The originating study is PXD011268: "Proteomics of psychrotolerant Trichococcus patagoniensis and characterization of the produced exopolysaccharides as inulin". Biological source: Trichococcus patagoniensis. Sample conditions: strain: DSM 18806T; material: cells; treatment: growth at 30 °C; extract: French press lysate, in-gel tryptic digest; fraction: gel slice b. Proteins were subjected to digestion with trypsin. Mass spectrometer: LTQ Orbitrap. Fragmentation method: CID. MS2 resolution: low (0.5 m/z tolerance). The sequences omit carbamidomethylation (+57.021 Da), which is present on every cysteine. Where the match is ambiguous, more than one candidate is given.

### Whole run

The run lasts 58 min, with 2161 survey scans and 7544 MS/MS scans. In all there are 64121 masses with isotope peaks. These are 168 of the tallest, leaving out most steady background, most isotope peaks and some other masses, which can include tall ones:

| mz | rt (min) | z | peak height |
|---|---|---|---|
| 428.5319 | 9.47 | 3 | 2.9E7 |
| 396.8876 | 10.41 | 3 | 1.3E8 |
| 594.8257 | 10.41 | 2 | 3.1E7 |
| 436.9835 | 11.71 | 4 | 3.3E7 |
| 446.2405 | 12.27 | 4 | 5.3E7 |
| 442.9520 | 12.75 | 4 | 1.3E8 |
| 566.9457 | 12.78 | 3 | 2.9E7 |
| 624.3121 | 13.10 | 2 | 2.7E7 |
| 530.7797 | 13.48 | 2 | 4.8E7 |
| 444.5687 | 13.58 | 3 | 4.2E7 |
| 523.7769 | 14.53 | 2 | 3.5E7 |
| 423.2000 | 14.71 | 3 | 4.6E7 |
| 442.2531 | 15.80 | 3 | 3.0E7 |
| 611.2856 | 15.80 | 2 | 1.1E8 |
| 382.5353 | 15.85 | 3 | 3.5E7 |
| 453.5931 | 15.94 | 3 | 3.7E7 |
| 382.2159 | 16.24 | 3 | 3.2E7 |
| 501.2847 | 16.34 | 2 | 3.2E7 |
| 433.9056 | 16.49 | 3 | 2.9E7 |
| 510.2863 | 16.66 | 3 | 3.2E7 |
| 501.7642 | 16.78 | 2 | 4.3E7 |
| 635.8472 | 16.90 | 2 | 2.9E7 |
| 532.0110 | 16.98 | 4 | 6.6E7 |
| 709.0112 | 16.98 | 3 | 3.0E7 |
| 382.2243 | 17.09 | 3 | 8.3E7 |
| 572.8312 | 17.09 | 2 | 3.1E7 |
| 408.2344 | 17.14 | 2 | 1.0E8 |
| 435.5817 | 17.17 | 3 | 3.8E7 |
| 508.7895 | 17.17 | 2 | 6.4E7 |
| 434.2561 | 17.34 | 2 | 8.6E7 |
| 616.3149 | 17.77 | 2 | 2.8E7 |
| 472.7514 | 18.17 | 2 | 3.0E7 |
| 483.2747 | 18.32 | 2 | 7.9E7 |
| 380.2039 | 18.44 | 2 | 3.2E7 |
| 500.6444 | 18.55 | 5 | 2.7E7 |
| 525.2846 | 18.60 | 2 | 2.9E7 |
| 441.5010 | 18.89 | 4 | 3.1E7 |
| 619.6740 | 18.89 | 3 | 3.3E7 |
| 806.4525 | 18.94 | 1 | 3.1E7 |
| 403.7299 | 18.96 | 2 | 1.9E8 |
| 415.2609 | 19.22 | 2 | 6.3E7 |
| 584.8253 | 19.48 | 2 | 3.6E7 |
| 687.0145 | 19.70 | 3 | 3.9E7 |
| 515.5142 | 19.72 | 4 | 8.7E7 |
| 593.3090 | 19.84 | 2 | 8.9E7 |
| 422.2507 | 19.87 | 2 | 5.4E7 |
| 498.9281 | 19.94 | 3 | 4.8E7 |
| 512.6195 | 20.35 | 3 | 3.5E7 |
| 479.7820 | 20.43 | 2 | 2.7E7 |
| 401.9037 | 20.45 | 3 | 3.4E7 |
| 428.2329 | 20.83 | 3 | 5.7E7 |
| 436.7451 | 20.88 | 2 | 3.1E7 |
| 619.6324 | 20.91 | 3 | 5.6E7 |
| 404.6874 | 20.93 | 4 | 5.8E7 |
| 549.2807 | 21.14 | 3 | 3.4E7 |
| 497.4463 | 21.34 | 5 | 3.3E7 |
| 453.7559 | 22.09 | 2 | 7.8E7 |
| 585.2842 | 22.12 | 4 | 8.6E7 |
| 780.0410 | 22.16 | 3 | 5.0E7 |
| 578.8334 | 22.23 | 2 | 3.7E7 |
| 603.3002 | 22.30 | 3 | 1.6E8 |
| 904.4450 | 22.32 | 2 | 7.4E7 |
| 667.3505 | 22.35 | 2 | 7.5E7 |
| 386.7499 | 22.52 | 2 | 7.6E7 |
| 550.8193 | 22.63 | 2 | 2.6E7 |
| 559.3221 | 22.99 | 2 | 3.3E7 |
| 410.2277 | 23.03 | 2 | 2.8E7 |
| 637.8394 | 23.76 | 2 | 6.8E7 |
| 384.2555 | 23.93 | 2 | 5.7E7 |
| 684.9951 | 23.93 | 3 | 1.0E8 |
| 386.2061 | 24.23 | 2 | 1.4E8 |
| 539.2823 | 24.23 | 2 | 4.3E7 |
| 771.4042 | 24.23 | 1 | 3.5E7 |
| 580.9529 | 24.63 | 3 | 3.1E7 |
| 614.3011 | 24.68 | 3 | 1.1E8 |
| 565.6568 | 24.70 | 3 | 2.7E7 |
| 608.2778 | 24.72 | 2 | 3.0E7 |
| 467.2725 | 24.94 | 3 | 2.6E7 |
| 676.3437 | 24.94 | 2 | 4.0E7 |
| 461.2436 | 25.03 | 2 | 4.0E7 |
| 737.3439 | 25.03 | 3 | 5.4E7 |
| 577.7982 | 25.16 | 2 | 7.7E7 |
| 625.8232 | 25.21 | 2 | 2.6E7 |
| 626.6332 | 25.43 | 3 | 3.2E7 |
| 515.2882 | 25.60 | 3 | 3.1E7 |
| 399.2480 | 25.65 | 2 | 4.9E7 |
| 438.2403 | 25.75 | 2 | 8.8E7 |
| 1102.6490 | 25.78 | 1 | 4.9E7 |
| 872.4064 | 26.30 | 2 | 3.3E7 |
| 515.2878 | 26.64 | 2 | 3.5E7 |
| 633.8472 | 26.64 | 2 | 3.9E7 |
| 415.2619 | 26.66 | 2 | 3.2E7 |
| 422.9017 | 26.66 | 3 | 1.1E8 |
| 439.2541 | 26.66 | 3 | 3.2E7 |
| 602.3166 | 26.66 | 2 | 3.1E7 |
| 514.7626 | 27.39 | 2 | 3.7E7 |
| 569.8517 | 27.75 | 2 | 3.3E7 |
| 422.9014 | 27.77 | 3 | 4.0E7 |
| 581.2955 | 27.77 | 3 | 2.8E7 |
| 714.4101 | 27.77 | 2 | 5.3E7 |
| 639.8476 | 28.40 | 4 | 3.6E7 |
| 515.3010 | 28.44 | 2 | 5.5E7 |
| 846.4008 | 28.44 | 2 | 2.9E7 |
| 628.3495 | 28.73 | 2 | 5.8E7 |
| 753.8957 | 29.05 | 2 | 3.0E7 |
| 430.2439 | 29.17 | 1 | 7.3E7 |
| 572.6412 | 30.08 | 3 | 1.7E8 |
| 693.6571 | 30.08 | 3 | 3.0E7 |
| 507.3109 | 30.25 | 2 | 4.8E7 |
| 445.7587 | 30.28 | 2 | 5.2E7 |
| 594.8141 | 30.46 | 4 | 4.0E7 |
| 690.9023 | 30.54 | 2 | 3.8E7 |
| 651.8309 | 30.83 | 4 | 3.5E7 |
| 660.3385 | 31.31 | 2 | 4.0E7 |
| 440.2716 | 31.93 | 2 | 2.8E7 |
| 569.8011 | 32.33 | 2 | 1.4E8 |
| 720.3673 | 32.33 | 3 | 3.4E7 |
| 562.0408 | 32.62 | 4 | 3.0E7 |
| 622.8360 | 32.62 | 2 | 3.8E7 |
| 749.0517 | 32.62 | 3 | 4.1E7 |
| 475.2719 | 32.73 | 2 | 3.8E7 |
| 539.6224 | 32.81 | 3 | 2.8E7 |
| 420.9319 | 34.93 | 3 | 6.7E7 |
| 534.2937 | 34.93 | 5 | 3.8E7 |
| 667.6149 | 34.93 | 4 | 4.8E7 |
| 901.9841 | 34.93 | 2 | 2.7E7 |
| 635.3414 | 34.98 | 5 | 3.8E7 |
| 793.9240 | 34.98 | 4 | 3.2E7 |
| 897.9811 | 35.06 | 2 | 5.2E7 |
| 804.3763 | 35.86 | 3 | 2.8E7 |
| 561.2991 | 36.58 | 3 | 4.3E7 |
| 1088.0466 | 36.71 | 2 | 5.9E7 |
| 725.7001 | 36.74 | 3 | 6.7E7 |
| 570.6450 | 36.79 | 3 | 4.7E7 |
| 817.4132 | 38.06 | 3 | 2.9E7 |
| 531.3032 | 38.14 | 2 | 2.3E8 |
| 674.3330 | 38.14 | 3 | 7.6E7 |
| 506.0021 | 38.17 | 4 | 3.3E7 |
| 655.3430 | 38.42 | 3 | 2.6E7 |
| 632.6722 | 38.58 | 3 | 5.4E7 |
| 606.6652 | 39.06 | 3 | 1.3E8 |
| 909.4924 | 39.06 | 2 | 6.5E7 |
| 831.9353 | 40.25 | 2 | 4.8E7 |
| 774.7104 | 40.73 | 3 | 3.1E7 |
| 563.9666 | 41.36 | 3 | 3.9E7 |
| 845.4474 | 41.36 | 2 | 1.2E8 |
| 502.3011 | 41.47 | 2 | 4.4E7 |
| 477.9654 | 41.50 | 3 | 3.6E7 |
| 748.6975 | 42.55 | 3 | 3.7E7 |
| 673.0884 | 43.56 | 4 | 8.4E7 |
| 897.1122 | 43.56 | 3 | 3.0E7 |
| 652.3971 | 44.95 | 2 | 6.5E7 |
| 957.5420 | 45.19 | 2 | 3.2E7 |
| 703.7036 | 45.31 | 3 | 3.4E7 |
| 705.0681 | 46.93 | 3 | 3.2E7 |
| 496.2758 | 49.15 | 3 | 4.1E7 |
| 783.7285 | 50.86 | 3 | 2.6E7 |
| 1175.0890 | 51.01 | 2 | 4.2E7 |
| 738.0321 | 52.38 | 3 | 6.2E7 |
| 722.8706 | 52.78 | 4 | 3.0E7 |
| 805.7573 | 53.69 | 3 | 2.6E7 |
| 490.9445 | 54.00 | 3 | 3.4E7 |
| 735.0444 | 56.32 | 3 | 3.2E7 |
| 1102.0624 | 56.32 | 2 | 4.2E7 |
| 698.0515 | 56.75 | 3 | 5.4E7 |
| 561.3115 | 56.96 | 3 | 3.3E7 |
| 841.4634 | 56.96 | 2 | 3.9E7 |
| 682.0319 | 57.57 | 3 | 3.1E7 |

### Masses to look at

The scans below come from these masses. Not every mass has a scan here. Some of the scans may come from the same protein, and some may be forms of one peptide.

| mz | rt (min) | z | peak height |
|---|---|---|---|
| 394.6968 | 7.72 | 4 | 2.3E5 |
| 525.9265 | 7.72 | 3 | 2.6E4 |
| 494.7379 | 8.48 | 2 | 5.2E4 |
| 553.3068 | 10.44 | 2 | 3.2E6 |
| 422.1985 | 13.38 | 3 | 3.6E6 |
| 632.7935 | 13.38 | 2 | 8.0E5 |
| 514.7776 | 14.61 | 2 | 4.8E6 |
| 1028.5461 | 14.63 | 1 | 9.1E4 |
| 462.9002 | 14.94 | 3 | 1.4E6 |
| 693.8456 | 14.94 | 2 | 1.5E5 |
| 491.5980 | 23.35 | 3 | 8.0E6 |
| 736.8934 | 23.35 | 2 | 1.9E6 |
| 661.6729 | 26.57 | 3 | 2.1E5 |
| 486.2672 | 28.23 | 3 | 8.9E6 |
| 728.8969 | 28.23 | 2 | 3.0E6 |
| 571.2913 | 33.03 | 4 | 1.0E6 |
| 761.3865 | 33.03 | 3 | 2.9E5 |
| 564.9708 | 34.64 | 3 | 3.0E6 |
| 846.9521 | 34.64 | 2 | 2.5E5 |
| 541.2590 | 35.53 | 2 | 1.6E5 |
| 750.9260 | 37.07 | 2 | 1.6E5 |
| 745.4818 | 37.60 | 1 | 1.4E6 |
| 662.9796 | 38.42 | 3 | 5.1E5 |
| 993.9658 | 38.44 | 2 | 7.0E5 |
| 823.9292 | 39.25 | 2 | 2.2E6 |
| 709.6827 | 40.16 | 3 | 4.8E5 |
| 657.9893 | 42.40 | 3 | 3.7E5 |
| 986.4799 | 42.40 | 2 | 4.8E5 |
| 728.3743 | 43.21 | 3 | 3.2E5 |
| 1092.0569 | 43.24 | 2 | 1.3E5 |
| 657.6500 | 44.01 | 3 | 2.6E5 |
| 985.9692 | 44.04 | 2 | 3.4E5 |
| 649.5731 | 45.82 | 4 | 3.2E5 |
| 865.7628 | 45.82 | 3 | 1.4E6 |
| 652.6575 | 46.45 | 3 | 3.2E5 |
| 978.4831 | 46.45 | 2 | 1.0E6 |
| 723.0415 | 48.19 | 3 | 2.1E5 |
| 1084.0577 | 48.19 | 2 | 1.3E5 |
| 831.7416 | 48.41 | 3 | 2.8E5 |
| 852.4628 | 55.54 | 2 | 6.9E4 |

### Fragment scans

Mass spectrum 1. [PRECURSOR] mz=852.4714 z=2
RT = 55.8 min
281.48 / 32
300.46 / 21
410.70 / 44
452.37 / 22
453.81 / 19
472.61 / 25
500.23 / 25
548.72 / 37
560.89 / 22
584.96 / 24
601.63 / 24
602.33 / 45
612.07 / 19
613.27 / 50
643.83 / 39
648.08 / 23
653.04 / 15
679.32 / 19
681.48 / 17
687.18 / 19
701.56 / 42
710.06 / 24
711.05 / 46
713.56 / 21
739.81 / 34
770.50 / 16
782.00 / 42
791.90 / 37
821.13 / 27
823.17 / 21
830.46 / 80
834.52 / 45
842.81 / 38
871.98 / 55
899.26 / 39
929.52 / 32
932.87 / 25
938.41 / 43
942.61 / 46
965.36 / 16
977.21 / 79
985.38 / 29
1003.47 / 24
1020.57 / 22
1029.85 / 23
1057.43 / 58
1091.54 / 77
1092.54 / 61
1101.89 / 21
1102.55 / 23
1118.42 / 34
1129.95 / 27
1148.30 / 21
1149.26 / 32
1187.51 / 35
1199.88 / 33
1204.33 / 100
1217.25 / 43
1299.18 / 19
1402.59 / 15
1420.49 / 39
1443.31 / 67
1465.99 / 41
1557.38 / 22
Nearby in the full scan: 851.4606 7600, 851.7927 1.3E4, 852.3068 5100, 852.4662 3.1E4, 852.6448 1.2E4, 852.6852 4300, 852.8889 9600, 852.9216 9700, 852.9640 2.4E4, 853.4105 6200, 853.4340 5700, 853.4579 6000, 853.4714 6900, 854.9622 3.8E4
Best match: LGITDINEFVDILNK, probability 98%
Source protein: Acetate kinase (ackA, A0A2T5IR71)
Ions assigned: 1204.33 y10, 977.21 y8, 1091.54 y9, 1092.54 y9+i, 613.27 b6, 711.05 y12^2, 602.33 y5, 1217.25 b11, 1420.49 y12, 985.38 b9-H2O, 500.23 b5, 1003.47 b9, 710.06 b7-NH3, 584.96 y5-NH3 or a6, 1102.55 b10, 1557.38 b14, 1402.59 y12-H2O

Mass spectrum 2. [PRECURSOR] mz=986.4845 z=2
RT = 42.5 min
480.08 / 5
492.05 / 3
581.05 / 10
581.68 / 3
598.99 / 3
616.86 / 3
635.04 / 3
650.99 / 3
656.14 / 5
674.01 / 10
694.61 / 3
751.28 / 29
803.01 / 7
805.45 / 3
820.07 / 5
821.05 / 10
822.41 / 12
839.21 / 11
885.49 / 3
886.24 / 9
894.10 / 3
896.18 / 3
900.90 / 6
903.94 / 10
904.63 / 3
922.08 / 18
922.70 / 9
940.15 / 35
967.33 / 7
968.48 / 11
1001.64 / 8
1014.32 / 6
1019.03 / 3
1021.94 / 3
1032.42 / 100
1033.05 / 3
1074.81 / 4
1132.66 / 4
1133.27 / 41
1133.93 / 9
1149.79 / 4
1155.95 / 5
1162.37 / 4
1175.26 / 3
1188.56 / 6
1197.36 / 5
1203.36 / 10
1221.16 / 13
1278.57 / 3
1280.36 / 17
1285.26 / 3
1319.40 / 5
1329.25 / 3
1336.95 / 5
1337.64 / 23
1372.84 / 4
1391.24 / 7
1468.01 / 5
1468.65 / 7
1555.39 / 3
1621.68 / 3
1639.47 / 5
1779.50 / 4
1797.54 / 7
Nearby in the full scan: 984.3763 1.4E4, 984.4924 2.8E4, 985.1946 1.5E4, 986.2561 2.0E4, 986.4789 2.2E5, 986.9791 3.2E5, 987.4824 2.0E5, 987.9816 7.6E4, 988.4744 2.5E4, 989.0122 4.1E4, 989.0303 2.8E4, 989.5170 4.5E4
Best match: SIDTSMGFTPLAGITM(ox)GTR, probability 99%
Source protein: Acetate kinase (ackA, A0A2T5IR71)
Ions assigned: 1032.42 y10, 1133.27 y11, 940.15 b9, 751.28 y7, 1337.64 y13, 922.08 b9-H2O, 1280.36 y12, 1221.16 b12, 822.41 y8, 839.21 b8, 581.05 y5, 1203.36 b12-H2O, 821.05 b8-H2O, 674.01 b7-H2O, 886.24 y17^2, 1797.54 b18, 1468.65 y14, 1014.32 y10-H2O, 480.08 y4, 1319.40 y13-H2O, 635.04 b6, 1278.57 b13, 1621.68 b16-H2O

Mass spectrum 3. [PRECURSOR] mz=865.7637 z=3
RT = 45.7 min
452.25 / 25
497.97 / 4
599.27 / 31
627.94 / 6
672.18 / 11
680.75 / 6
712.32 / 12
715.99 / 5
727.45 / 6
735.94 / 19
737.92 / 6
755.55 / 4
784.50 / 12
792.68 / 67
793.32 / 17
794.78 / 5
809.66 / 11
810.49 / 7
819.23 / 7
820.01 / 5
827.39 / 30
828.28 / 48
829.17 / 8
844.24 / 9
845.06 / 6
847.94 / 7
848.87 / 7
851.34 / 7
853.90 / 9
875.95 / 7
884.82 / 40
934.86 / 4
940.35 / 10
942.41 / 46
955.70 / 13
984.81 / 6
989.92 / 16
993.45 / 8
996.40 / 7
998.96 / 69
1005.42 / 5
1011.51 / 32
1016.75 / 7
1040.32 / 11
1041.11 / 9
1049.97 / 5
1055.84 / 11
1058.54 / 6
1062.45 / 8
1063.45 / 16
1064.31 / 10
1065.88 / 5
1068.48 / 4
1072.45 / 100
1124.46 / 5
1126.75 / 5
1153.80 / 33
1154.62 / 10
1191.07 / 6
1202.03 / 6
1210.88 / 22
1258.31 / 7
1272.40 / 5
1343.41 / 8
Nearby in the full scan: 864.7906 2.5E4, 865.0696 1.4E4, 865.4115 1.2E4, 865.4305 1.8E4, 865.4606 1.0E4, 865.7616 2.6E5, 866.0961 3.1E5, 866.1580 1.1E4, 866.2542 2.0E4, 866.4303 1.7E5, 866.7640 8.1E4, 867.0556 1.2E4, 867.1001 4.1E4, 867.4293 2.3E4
Best match: DVETAAEKGNEQAQIALDIFYNR, probability 99%
Source protein: Acetate kinase (ackA, A0A2T5IR71)
Ions assigned: 1072.45 b20^2, 998.96 b19^2, 792.68 b15^2, 828.28 b16^2, 942.41 b18^2, 884.82 b17^2, 1153.80 b21^2, 1011.51 y8, 599.27 y4, 827.39 y6, 452.25 y3, 1210.88 b22^2, 989.92 b19-H2O^2, 1063.45 b20-H2O^2, 712.32 y5, 1040.32 y18^2, 672.18 b13^2, 940.35 y7 or y16^2, 844.24 b8, 993.45 y8-H2O, 847.94 y14^2, 1202.03 b22-H2O^2, 845.06 b8+i, 1191.07 y21^2, 1126.75 y20^2, 1124.46 y9

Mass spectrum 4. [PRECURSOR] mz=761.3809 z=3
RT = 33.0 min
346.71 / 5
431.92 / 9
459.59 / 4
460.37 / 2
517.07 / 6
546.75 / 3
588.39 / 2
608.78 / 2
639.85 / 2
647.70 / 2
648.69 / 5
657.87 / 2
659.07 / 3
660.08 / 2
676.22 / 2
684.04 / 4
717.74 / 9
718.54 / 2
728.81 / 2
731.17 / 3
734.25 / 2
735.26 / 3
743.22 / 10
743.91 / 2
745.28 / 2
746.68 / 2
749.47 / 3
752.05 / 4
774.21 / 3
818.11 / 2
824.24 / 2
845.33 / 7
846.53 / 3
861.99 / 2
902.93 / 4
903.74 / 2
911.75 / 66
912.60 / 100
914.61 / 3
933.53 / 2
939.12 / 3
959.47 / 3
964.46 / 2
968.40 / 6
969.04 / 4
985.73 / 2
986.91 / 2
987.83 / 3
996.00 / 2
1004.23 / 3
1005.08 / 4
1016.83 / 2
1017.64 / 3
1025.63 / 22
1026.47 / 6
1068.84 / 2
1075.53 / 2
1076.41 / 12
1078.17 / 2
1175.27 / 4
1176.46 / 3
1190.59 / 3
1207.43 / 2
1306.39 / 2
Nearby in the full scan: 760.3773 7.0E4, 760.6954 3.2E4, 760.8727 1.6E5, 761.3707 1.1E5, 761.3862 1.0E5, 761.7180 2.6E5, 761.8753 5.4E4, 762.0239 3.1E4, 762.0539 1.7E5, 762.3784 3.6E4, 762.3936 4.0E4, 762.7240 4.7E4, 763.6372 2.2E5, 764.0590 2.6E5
Best match: MTNIPQYKVDESLDMIEKK, probability 90%
Source protein: PepS aminopeptidase (C8U37_11095, A0A2T5IK37)
Ions assigned: 911.75 y15^2, 1025.63 y17^2, 1076.41 y18^2, 717.74 y12^2 or y18^3, 968.40 y16^2, 546.75 y9^2, 1207.43 y10, 1075.53 b9

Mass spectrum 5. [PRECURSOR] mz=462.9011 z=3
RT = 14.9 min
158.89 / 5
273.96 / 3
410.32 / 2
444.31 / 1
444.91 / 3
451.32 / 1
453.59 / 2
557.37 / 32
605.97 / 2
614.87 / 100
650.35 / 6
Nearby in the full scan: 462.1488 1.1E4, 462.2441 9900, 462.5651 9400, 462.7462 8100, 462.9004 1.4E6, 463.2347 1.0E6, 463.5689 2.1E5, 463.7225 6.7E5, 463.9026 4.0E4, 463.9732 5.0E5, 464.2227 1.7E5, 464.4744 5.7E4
Best match: SADPDALNGVDGKK, probability 90%
Source protein: PepS aminopeptidase (C8U37_11095, A0A2T5IK37)
Ions assigned: 614.87 y12^2, 557.37 y11^2, 650.35 y13^2, 158.89 b2, 273.96 b3

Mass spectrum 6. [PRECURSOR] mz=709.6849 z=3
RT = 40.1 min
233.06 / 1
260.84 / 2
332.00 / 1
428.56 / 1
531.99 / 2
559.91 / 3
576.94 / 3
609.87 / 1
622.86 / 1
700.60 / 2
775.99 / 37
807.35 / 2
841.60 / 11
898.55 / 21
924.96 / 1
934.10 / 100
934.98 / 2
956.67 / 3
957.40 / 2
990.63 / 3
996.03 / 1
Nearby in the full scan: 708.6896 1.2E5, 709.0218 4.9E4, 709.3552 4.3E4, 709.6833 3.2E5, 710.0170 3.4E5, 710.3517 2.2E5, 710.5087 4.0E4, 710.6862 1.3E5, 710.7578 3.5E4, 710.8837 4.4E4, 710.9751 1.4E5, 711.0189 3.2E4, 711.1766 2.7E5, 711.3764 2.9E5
Best match: FIANMPTEEVFSAPDFRR, probability 90%
Source protein: PepS aminopeptidase (C8U37_11095, A0A2T5IK37)
Ions assigned: 934.10 y16^2, 775.99 y13^2, 898.55 y15^2 or b16^2, 841.60 y14^2, 559.91 b5-NH3, 990.63 y17^2, 576.94 b5, 260.84 b2, 332.00 b3

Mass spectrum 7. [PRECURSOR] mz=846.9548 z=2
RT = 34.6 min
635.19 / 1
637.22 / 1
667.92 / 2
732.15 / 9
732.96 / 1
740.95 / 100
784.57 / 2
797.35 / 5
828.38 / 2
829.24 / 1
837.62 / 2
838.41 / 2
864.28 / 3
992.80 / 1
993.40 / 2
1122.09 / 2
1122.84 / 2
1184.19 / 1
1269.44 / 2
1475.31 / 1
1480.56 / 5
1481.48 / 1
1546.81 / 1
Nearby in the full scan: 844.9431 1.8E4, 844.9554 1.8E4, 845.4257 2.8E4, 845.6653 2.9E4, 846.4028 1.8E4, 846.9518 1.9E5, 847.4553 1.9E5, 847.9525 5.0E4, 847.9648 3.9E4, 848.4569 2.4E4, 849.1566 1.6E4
Best match: VLPNFEENLQKYAK, probability 99%
Source protein: PepS aminopeptidase (C8U37_11095, A0A2T5IK37)
Ions assigned: 740.95 y12^2, 1480.56 y12, 797.35 y13^2, 864.28 y7, 993.40 y8, 1269.44 y10, 837.62 p-H2O^2, 1481.48 y12+i, 637.22 y5

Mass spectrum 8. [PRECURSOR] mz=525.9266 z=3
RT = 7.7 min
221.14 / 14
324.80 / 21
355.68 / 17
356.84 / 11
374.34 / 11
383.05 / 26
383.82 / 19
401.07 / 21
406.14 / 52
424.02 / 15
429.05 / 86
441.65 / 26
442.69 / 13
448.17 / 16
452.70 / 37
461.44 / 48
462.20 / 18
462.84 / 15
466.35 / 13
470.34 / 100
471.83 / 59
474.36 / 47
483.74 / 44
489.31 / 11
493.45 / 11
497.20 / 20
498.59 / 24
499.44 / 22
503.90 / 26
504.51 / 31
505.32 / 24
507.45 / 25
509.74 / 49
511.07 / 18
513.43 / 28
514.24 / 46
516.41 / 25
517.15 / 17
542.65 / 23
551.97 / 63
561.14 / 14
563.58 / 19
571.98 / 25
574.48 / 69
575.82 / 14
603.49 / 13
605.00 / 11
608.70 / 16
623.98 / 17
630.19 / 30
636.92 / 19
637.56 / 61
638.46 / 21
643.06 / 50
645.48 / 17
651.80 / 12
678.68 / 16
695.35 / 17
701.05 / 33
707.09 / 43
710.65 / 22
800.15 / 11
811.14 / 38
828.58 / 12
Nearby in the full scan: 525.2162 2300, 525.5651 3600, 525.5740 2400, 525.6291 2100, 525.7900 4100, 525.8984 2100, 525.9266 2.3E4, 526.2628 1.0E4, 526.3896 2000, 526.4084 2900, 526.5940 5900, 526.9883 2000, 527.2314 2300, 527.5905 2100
Best match: YGAHGTSHKYVAER, probability 99%
Source protein: Acetate kinase (ackA, A0A2T5IR71)
Ions assigned: 470.34 b9^2, 429.05 b4 or y11^3, 574.48 y10^2, 551.97 b10^2, 471.83 y13^3, 406.14 b8^2, 643.06 y11^2, 474.36 y4, 707.09 y13^2, 811.14 b8, 452.70 y12^3, 636.92 b12^2, 221.14 b2

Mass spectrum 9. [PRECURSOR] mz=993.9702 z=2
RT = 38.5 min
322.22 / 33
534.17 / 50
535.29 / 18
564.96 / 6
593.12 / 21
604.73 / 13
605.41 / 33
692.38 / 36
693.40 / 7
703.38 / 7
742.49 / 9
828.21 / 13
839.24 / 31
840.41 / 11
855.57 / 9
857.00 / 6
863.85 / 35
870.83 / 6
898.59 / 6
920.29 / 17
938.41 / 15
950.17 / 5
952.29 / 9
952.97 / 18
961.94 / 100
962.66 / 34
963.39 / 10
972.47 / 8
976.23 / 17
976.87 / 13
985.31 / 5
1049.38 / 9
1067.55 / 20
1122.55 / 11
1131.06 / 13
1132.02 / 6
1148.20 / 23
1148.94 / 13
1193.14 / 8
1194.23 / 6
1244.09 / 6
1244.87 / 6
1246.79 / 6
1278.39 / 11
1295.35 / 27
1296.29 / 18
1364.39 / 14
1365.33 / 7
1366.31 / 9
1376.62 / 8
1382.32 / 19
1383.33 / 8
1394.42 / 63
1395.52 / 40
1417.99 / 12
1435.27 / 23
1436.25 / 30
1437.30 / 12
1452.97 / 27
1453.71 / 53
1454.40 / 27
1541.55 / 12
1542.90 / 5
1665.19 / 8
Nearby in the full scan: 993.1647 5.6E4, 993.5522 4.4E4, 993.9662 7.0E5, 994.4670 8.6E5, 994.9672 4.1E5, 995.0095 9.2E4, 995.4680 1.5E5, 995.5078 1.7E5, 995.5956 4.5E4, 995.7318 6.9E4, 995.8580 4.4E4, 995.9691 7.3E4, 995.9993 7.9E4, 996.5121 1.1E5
Best match: FIANM(ox)PTEEVFSAPDFR, probability 99%
Source protein: PepS aminopeptidase (C8U37_11095, A0A2T5IK37)
Ions assigned: 1394.42 y12, 1453.71 b13, 534.17 y4, 1395.52 y12+i, 692.38 y6, 863.85 y15^2, 605.41 y5, 322.22 y2, 839.24 y7, 1295.35 b11, 1148.20 b10, 593.12 b5, 1067.55 y9, 1382.32 b12, 1296.29 b11+i, 535.29 y4+i, 938.41 y8, 1364.39 b12-H2O, 828.21 y14^2, 1541.55 y13, 1278.39 b11-NH3, 840.41 y7+i, 1049.38 b9, 1383.33 b12+i, 1376.62 y12-H2O, 1365.33 b12-H2O+i, 693.40 y6+i

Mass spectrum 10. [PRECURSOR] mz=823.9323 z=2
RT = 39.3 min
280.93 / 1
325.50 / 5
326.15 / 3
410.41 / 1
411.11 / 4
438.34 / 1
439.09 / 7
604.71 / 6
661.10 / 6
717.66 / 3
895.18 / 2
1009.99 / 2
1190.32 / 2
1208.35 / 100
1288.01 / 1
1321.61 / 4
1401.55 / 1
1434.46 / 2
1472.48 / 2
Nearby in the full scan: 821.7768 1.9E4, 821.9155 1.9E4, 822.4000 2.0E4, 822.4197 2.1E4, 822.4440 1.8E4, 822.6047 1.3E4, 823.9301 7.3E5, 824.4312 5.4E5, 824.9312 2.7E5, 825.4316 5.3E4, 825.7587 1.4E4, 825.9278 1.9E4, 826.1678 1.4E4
Best match: VLLIPTDEEM(ox)MIAR, probability 60% or VLLIPTDEEMM(ox)IAR, probability 40%
Too few site-determining ions to place the modification firmly.
Source protein: Acetate kinase (ackA, A0A2T5IR71)
Ions assigned (first sequence): 1208.35 y10, 439.09 b4, 661.10 y11^2, 604.71 y10^2, 1321.61 y11, 411.11 a4, 717.66 y12^2, 326.15 b3, 1190.32 y10-H2O, 1472.48 b13, 1401.55 b12

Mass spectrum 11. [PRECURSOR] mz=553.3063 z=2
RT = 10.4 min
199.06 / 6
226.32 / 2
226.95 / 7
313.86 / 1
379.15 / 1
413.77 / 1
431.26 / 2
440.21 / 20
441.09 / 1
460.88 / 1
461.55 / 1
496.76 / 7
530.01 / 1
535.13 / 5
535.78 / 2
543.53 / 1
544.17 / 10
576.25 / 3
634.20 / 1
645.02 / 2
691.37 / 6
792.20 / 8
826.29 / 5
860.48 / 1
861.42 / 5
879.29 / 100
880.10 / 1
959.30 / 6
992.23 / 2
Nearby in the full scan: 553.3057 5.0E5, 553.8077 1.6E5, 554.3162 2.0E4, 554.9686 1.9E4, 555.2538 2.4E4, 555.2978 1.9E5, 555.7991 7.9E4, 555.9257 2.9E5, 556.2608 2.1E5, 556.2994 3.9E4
Best match: IISTDDSKVK, probability 99%
Source protein: Acetate kinase (ackA, A0A2T5IR71)
Ions assigned: 879.29 y8, 440.21 y8^2, 544.17 p-H2O^2, 792.20 y7, 496.76 y9^2, 226.95 b2, 199.06 a2, 959.30 b9, 691.37 y6, 861.42 y8-H2O, 576.25 y5, 645.02 b6, 992.23 y9, 880.10 y8+i

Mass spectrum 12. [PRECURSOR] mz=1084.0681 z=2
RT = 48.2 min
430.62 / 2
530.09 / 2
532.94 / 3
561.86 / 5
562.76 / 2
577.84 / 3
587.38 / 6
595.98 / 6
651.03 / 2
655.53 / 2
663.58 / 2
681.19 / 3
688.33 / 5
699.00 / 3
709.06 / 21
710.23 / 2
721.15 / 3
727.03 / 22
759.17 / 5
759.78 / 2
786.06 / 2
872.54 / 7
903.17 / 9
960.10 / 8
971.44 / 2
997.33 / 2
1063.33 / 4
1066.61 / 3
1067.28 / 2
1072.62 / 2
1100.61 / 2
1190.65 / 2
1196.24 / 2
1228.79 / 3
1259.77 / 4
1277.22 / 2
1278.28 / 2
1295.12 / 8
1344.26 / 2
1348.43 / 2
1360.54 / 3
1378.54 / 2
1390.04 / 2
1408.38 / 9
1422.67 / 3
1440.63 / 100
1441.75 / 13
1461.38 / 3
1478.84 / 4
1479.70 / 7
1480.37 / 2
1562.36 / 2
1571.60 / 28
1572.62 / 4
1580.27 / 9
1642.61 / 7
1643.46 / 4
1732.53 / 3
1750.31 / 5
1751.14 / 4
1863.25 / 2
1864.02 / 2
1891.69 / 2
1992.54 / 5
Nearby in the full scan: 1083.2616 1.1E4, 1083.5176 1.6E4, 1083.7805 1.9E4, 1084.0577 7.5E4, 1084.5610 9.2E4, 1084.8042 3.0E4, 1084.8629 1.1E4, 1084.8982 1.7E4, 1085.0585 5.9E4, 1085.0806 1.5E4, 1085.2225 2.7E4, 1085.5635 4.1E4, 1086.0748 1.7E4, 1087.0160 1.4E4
Best match: FTLYAMPDQEVLATGIIER, probability 99%
Source protein: Acetate kinase (ackA, A0A2T5IR71)
Ions assigned: 1440.63 y13, 1571.60 y14, 727.03 b6, 709.06 b6-H2O, 1441.75 y13+i, 903.17 y16^2, 1580.27 b14, 1408.38 b12, 1295.12 b11, 1642.61 y15, 872.54 y8, 1479.70 b13, 595.98 b5, 587.38 y5, 688.33 y6, 759.17 y7, 1572.62 y14+i, 1643.46 y15+i, 1461.38 b13-H2O, 1422.67 y13-H2O, 1732.53 b16-H2O, 699.00 a6, 1277.22 b11-H2O, 1067.28 b9, 1100.61 y10, 971.44 y9, 1196.24 b10, 530.09 y4, 710.23 b6-H2O+i

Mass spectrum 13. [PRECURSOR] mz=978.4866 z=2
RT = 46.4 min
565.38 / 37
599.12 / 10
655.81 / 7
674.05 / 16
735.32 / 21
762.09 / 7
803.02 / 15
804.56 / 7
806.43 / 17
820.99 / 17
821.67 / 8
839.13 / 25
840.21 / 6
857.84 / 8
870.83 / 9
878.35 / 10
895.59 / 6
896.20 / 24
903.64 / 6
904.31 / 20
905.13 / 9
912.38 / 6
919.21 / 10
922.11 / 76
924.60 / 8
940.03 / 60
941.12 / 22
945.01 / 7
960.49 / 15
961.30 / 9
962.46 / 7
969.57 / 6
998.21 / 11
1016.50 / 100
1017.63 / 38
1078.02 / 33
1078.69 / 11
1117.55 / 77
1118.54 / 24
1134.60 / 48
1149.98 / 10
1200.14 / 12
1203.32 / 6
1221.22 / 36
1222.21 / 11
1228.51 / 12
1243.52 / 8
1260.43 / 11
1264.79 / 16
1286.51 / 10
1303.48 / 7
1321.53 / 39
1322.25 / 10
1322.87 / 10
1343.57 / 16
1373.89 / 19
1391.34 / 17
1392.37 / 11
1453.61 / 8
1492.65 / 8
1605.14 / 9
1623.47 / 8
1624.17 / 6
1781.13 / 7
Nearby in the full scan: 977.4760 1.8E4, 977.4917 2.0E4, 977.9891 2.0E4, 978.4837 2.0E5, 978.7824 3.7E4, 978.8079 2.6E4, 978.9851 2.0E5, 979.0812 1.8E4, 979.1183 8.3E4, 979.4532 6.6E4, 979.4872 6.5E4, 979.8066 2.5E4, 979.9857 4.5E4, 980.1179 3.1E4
Against scan 2, the neutral mass is about 16.00 Da lighter. Recurring here: scan 2's b8. Shifted by that mass: scan 2's y5 to 565.38, y7 to 735.32, y8 to 806.43, y10 to 1016.50, y11 to 1117.55.
Best match: SIDTSMGFTPLAGITMGTR, probability 99%
Source protein: Acetate kinase (ackA, A0A2T5IR71)
Ions assigned: 1016.50 y10, 1117.55 y11, 1321.53 y13, 1017.63 y10+i, 565.38 y5, 839.13 b8, 1118.54 y11+i, 735.32 y7, 820.99 y16^2, 806.43 y8, 1264.79 y12, 674.05 b7-H2O, 1260.43 b13-H2O, 878.35 y17^2, 919.21 y9, 1492.65 b15, 1303.48 y13-H2O, 969.57 p-H2O^2, 912.38 a9, 840.21 b8+i, 1203.32 b12-H2O

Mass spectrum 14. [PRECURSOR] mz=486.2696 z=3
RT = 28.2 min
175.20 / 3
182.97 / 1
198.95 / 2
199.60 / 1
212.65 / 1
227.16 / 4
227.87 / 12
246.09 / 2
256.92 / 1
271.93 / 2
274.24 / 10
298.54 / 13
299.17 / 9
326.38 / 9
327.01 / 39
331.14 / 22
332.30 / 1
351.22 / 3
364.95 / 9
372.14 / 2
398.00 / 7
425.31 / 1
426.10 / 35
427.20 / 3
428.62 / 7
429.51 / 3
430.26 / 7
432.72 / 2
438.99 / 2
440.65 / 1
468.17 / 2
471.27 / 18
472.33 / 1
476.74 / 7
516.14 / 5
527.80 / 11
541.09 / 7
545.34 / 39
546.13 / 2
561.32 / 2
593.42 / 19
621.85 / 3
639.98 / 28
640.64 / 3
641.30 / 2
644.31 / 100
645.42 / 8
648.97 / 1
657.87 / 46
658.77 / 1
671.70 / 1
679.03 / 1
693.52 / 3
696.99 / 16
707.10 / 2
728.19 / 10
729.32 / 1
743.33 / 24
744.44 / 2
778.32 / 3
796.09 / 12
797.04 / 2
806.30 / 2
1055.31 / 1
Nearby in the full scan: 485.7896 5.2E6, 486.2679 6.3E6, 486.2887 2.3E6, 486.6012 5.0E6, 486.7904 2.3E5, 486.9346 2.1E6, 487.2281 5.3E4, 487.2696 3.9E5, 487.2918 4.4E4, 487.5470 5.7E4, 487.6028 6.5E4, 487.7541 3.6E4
Best match: AAEMLGRPIEELK, probability 99%
Source protein: Acetate kinase (ackA, A0A2T5IR71)
Ions assigned: 657.87 y11^2, 593.42 y10^2, 471.27 y8^2, 527.80 y9^2, 728.19 y6, 364.95 y6^2, 516.14 b5, 693.52 y12^2, 372.14 y3-NH3

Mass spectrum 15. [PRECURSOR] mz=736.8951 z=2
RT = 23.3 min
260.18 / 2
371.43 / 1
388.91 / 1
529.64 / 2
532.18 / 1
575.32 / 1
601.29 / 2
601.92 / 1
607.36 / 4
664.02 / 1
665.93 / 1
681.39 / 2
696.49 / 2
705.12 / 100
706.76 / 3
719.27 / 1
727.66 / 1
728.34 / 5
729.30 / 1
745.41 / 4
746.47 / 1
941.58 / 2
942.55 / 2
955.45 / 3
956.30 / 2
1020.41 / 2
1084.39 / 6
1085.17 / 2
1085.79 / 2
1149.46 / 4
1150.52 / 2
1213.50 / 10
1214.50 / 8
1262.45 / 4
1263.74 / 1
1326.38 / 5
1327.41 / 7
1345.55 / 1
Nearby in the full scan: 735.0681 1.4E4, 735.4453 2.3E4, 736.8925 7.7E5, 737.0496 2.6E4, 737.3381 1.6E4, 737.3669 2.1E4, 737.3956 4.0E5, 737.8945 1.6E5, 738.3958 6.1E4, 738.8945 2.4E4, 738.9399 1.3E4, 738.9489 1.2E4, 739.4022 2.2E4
Best match: AAEM(ox)LGRPIEELK, probability 99%
Source protein: Acetate kinase (ackA, A0A2T5IR71)
Ions assigned: 1213.50 b11, 1214.50 b11+i, 1084.39 b10, 1326.38 b12, 745.41 b7, 607.36 b11^2, 955.45 b9, 601.29 y10^2, 941.58 y8, 260.18 y2, 956.30 b9+i, 746.47 b7+i

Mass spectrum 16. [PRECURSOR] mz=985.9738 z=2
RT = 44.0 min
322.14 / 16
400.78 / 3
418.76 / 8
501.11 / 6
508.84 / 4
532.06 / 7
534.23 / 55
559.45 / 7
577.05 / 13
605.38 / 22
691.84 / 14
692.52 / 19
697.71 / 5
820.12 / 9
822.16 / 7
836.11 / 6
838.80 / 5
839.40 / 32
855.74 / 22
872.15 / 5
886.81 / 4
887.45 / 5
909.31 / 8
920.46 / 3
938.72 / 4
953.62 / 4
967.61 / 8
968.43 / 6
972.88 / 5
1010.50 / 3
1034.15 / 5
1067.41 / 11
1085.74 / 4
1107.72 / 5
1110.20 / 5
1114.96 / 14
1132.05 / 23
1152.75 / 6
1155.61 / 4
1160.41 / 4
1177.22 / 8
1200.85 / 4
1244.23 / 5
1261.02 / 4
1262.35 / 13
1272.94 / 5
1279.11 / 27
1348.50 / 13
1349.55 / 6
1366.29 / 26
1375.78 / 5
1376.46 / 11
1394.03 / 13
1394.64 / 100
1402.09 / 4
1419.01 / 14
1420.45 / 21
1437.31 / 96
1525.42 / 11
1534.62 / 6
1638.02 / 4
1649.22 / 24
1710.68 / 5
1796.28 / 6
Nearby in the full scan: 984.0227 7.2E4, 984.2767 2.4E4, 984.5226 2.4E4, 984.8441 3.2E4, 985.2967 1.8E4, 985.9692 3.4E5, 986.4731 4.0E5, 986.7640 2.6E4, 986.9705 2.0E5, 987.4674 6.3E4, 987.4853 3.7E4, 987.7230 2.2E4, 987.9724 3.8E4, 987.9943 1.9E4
Relative to scan 9, the neutral mass is about 15.99 Da lighter. Recurring here: scan 9's y2, y5, y7, y9 and y12. Shifted by that mass, divided by the ion's charge: that scan's b5 to 577.05, b12 to 1366.29, b13 to 1437.31, y13 to 1525.42, y14^2 to 820.12.
Best match: FIANMPTEEVFSAPDFR, probability 99%
Source protein: PepS aminopeptidase (C8U37_11095, A0A2T5IK37)
Ions assigned: 1394.64 y12, 1437.31 b13, 534.23 y4 or y9^2, 839.40 y7, 1366.29 b12, 855.74 y15^2, 605.38 y5, 1420.45 b13-NH3, 322.14 y2, 577.05 b5, 1262.35 b11-NH3, 1348.50 b12-H2O, 1067.41 y9, 1525.42 y13, 1376.46 y12-H2O, 820.12 y14^2, 822.16 y7-NH3, 1534.62 b14, 697.71 y12^2, 1710.68 y15, 920.46 y8-H2O

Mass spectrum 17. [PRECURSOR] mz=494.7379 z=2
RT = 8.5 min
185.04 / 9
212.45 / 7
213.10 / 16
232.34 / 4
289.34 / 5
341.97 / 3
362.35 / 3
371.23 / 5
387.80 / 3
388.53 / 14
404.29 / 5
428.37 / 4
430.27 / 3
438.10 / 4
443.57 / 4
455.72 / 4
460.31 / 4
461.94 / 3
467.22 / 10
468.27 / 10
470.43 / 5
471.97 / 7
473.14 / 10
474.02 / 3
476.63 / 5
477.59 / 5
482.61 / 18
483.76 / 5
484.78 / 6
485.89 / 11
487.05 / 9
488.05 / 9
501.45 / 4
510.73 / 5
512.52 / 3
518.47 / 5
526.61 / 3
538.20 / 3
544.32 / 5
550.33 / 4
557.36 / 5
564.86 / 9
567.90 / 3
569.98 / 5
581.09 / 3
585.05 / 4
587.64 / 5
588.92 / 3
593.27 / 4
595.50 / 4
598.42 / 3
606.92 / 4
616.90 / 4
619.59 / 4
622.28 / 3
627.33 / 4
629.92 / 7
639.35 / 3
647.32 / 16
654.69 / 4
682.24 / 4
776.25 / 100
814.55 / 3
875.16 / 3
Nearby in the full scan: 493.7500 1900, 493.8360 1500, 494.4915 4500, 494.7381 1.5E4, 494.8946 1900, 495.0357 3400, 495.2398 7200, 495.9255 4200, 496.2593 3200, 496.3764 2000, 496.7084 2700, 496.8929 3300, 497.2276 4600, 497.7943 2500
Best match: LVEENDGGR, probability 99%
Source protein: PepS aminopeptidase (C8U37_11095, A0A2T5IK37)
Ions assigned: 776.25 y7, 647.32 y6, 213.10 b2, 388.53 y7^2, 485.89 p-H2O^2, 185.04 a2, 404.29 y4, 682.24 b6-H2O

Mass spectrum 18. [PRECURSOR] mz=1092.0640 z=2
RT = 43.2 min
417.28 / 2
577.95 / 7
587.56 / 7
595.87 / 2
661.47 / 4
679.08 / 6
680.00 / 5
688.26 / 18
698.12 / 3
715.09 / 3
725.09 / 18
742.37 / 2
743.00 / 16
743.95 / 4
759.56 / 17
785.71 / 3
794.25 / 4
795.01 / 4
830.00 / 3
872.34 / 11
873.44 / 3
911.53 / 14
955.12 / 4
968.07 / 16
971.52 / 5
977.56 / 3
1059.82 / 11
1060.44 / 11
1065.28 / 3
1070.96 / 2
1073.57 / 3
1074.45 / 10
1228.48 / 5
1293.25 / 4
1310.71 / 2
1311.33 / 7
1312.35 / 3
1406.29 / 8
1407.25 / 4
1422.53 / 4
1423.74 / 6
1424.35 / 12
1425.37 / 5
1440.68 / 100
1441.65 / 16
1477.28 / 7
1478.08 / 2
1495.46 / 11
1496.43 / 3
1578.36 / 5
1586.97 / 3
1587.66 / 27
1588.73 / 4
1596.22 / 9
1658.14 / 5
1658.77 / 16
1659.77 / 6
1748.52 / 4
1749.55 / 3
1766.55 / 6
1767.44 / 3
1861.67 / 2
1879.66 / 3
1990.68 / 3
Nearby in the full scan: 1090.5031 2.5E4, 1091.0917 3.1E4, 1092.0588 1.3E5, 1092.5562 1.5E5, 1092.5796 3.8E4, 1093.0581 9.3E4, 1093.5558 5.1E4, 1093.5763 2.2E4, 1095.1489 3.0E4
Compared with scan 12, this peptide measures about 15.99 Da heavier. Recurring here: that scan's y6, y7, y8, y9 and y13. Moved by the same mass: scan 12's b6 to 743.00, b11 to 1311.33, b12 to 1424.35, b13 to 1495.46, y14 to 1587.66.
Best match: FTLYAM(ox)PDQEVLATGIIER, probability 99%
Source protein: Acetate kinase (ackA, A0A2T5IR71)
Ions assigned: 1440.68 y13, 1587.66 y14, 688.26 y6, 725.09 b6-H2O, 759.56 y7, 1658.77 y15, 968.07 y17^2, 743.00 b6, 1441.65 y13+i, 911.53 y16^2, 1424.35 b12, 872.34 y8, 1495.46 b13, 1311.33 b11, 1659.77 y15+i, 1423.74 y13-NH3, 1766.55 b16, 971.52 y9, 1228.48 y11, 1425.37 b12+i, 1588.73 y14+i, 1422.53 y13-H2O, 743.95 b6+i, 955.12 b8, 794.25 y14^2, 1312.35 b11+i, 715.09 a6, 1767.44 b16+i, 830.00 y15^2, 1065.28 b9-H2O, 1879.66 b17, 1496.43 b13+i, 873.44 y8+i, 742.37 y7-NH3, 1861.67 b17-H2O, 417.28 y3

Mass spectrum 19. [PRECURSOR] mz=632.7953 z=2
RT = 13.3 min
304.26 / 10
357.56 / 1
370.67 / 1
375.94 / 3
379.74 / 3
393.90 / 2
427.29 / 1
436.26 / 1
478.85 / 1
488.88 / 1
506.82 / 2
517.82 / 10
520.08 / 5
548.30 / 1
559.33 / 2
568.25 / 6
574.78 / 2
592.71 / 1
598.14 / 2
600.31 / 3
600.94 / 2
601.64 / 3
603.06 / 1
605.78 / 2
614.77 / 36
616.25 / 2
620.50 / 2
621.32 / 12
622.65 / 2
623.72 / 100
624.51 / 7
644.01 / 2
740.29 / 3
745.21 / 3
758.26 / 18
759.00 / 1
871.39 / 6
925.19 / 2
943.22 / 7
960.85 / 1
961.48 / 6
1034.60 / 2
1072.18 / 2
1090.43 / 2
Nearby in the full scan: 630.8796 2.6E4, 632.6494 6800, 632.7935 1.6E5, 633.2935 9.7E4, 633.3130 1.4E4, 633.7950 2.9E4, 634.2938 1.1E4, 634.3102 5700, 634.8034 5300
Best match: ETYLHTSEER, probability 99%
Source protein: PepS aminopeptidase (C8U37_11095, A0A2T5IK37)
Ions assigned: 623.72 p-H2O^2, 758.26 y6, 621.32 y5, 304.26 y2, 517.82 y8^2, 943.22 b8-H2O, 961.48 b8, 871.39 y7, 568.25 y9^2, 520.08 y4, 379.74 y6^2, 740.29 y6-H2O, 745.21 b6, 375.94 b3-H2O, 1034.60 y8

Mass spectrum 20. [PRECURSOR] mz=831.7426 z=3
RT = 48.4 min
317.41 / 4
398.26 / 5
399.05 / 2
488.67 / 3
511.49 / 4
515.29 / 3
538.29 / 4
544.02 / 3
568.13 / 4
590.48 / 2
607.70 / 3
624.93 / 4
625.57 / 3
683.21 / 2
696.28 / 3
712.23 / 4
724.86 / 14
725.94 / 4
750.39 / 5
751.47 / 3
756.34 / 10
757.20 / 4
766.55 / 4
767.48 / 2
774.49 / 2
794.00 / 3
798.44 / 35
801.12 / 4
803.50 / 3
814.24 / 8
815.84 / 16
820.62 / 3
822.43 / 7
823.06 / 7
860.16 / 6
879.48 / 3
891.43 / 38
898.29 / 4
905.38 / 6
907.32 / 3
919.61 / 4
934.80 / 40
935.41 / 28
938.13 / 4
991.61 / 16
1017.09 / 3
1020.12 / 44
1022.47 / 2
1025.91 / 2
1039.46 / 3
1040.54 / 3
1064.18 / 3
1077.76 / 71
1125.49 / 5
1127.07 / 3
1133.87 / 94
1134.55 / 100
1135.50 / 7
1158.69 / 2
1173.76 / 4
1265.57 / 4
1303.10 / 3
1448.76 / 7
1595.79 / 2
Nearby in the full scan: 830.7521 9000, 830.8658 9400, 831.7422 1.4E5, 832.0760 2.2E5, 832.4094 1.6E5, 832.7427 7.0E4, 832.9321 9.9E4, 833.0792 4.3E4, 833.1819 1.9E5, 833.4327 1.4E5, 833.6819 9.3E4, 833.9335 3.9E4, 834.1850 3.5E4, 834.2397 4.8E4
Best match: IIIDGISWFGCEIDDEKNNVR, probability 90%
Source protein: Acetate kinase (ackA, A0A2T5IR71)
Ions assigned: 1133.87 y19^2, 1077.76 y18^2, 1020.12 y17^2, 934.80 y15^2, 891.43 y14^2, 798.44 y13^2, 991.61 y16^2, 724.86 y12^2, 756.34 y19^3, 1448.76 y12, 625.57 b6, 1595.79 y13

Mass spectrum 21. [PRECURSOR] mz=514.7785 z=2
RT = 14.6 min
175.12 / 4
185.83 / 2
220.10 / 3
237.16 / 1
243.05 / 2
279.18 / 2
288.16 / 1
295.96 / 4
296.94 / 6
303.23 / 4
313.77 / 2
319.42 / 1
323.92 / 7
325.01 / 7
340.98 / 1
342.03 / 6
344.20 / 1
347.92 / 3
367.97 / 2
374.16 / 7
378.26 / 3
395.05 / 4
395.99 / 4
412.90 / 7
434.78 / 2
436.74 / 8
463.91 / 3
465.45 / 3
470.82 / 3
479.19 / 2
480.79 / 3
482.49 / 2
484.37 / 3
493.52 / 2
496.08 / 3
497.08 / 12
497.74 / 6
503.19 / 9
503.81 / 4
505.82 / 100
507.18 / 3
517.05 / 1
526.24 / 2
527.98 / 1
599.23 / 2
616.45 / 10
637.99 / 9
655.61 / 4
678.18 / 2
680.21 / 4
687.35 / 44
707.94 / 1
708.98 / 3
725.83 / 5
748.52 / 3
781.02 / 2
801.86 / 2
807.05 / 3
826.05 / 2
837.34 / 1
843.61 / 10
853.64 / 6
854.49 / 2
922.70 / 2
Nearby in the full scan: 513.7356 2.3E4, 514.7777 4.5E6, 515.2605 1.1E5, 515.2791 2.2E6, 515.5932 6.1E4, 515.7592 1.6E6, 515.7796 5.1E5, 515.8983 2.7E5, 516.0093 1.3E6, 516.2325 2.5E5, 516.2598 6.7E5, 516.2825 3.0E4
Best match: ANGVALEAQR, probability 99%
Source protein: PepS aminopeptidase (C8U37_11095, A0A2T5IK37)
Ions assigned: 505.82 p-H2O^2, 687.35 y6, 843.61 y8, 616.45 y5, 503.19 y4, 325.01 b4-NH3, 374.16 y3, 342.03 b4, 175.12 y1, 303.23 y2, 526.24 b6, 243.05 b3

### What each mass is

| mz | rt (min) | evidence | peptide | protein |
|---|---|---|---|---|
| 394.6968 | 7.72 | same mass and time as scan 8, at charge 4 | YGAHGTSHKYVAER | ackA |
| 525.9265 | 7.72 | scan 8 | YGAHGTSHKYVAER | ackA |
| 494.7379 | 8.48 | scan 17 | LVEENDGGR | PepS aminopeptidase (A0A2T5IK37) |
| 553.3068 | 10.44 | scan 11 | IISTDDSKVK | ackA |
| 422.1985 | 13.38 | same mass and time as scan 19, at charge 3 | ETYLHTSEER | PepS aminopeptidase (A0A2T5IK37) |
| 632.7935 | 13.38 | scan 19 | ETYLHTSEER | PepS aminopeptidase (A0A2T5IK37) |
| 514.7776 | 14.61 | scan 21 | ANGVALEAQR | PepS aminopeptidase (A0A2T5IK37) |
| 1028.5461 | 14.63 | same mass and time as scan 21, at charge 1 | ANGVALEAQR | PepS aminopeptidase (A0A2T5IK37) |
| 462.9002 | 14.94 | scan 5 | SADPDALNGVDGKK | PepS aminopeptidase (A0A2T5IK37) |
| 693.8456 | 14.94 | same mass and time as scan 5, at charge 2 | SADPDALNGVDGKK | PepS aminopeptidase (A0A2T5IK37) |
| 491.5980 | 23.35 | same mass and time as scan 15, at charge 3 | AAEM(ox)LGRPIEELK | ackA |
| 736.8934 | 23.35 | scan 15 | AAEM(ox)LGRPIEELK | ackA |
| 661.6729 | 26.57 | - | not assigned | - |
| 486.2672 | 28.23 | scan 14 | AAEMLGRPIEELK | ackA |
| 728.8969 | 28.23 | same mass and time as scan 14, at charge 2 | AAEMLGRPIEELK | ackA |
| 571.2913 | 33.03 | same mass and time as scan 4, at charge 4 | MTNIPQYKVDESLDMIEKK | PepS aminopeptidase (A0A2T5IK37) |
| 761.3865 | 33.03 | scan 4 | MTNIPQYKVDESLDMIEKK | PepS aminopeptidase (A0A2T5IK37) |
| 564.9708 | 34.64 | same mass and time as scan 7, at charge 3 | VLPNFEENLQKYAK | PepS aminopeptidase (A0A2T5IK37) |
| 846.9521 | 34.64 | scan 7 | VLPNFEENLQKYAK | PepS aminopeptidase (A0A2T5IK37) |
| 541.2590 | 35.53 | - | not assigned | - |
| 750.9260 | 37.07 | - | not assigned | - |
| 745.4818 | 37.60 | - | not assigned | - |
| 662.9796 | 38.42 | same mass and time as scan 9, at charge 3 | FIANM(ox)PTEEVFSAPDFR | PepS aminopeptidase (A0A2T5IK37) |
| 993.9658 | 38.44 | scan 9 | FIANM(ox)PTEEVFSAPDFR | PepS aminopeptidase (A0A2T5IK37) |
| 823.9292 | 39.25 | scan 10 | VLLIPTDEEM(ox)MIAR (site uncertain) | ackA |
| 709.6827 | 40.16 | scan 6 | FIANMPTEEVFSAPDFRR | PepS aminopeptidase (A0A2T5IK37) |
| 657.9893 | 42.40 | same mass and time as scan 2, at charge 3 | SIDTSMGFTPLAGITM(ox)GTR | ackA |
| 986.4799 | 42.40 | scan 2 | SIDTSMGFTPLAGITM(ox)GTR | ackA |
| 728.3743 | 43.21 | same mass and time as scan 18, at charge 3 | FTLYAM(ox)PDQEVLATGIIER | ackA |
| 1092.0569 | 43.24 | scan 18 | FTLYAM(ox)PDQEVLATGIIER | ackA |
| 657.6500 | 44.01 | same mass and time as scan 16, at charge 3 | FIANMPTEEVFSAPDFR | PepS aminopeptidase (A0A2T5IK37) |
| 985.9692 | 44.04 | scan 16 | FIANMPTEEVFSAPDFR | PepS aminopeptidase (A0A2T5IK37) |
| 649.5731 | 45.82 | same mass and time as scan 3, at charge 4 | DVETAAEKGNEQAQIALDIFYNR | ackA |
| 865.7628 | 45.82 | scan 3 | DVETAAEKGNEQAQIALDIFYNR | ackA |
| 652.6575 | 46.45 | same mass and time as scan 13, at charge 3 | SIDTSMGFTPLAGITMGTR | ackA |
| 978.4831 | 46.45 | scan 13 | SIDTSMGFTPLAGITMGTR | ackA |
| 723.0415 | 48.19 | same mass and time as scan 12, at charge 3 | FTLYAMPDQEVLATGIIER | ackA |
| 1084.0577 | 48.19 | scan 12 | FTLYAMPDQEVLATGIIER | ackA |
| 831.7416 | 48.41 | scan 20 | IIIDGISWFGCEIDDEKNNVR | ackA |
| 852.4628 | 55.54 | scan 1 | LGITDINEFVDILNK | ackA |

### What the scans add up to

- Scans 1, 2, 3, 8, 10, 11, 12, 13, 14, 15, 18 and 20: 9 peptides of Acetate kinase (ackA, A0A2T5IR71). These scans cover residues 16-34, 176-202, 222-240, 256-270, 286-308, 342-362 and 367-390 of its 396 residues.
- Scans 4, 5, 6, 7, 9, 16, 17, 19 and 21: 8 peptides of PepS aminopeptidase (C8U37_11095, A0A2T5IK37). These scans cover residues 2-15, 69-97, 105-118, 125-134, 246-263 and 308-316 of its 414 residues.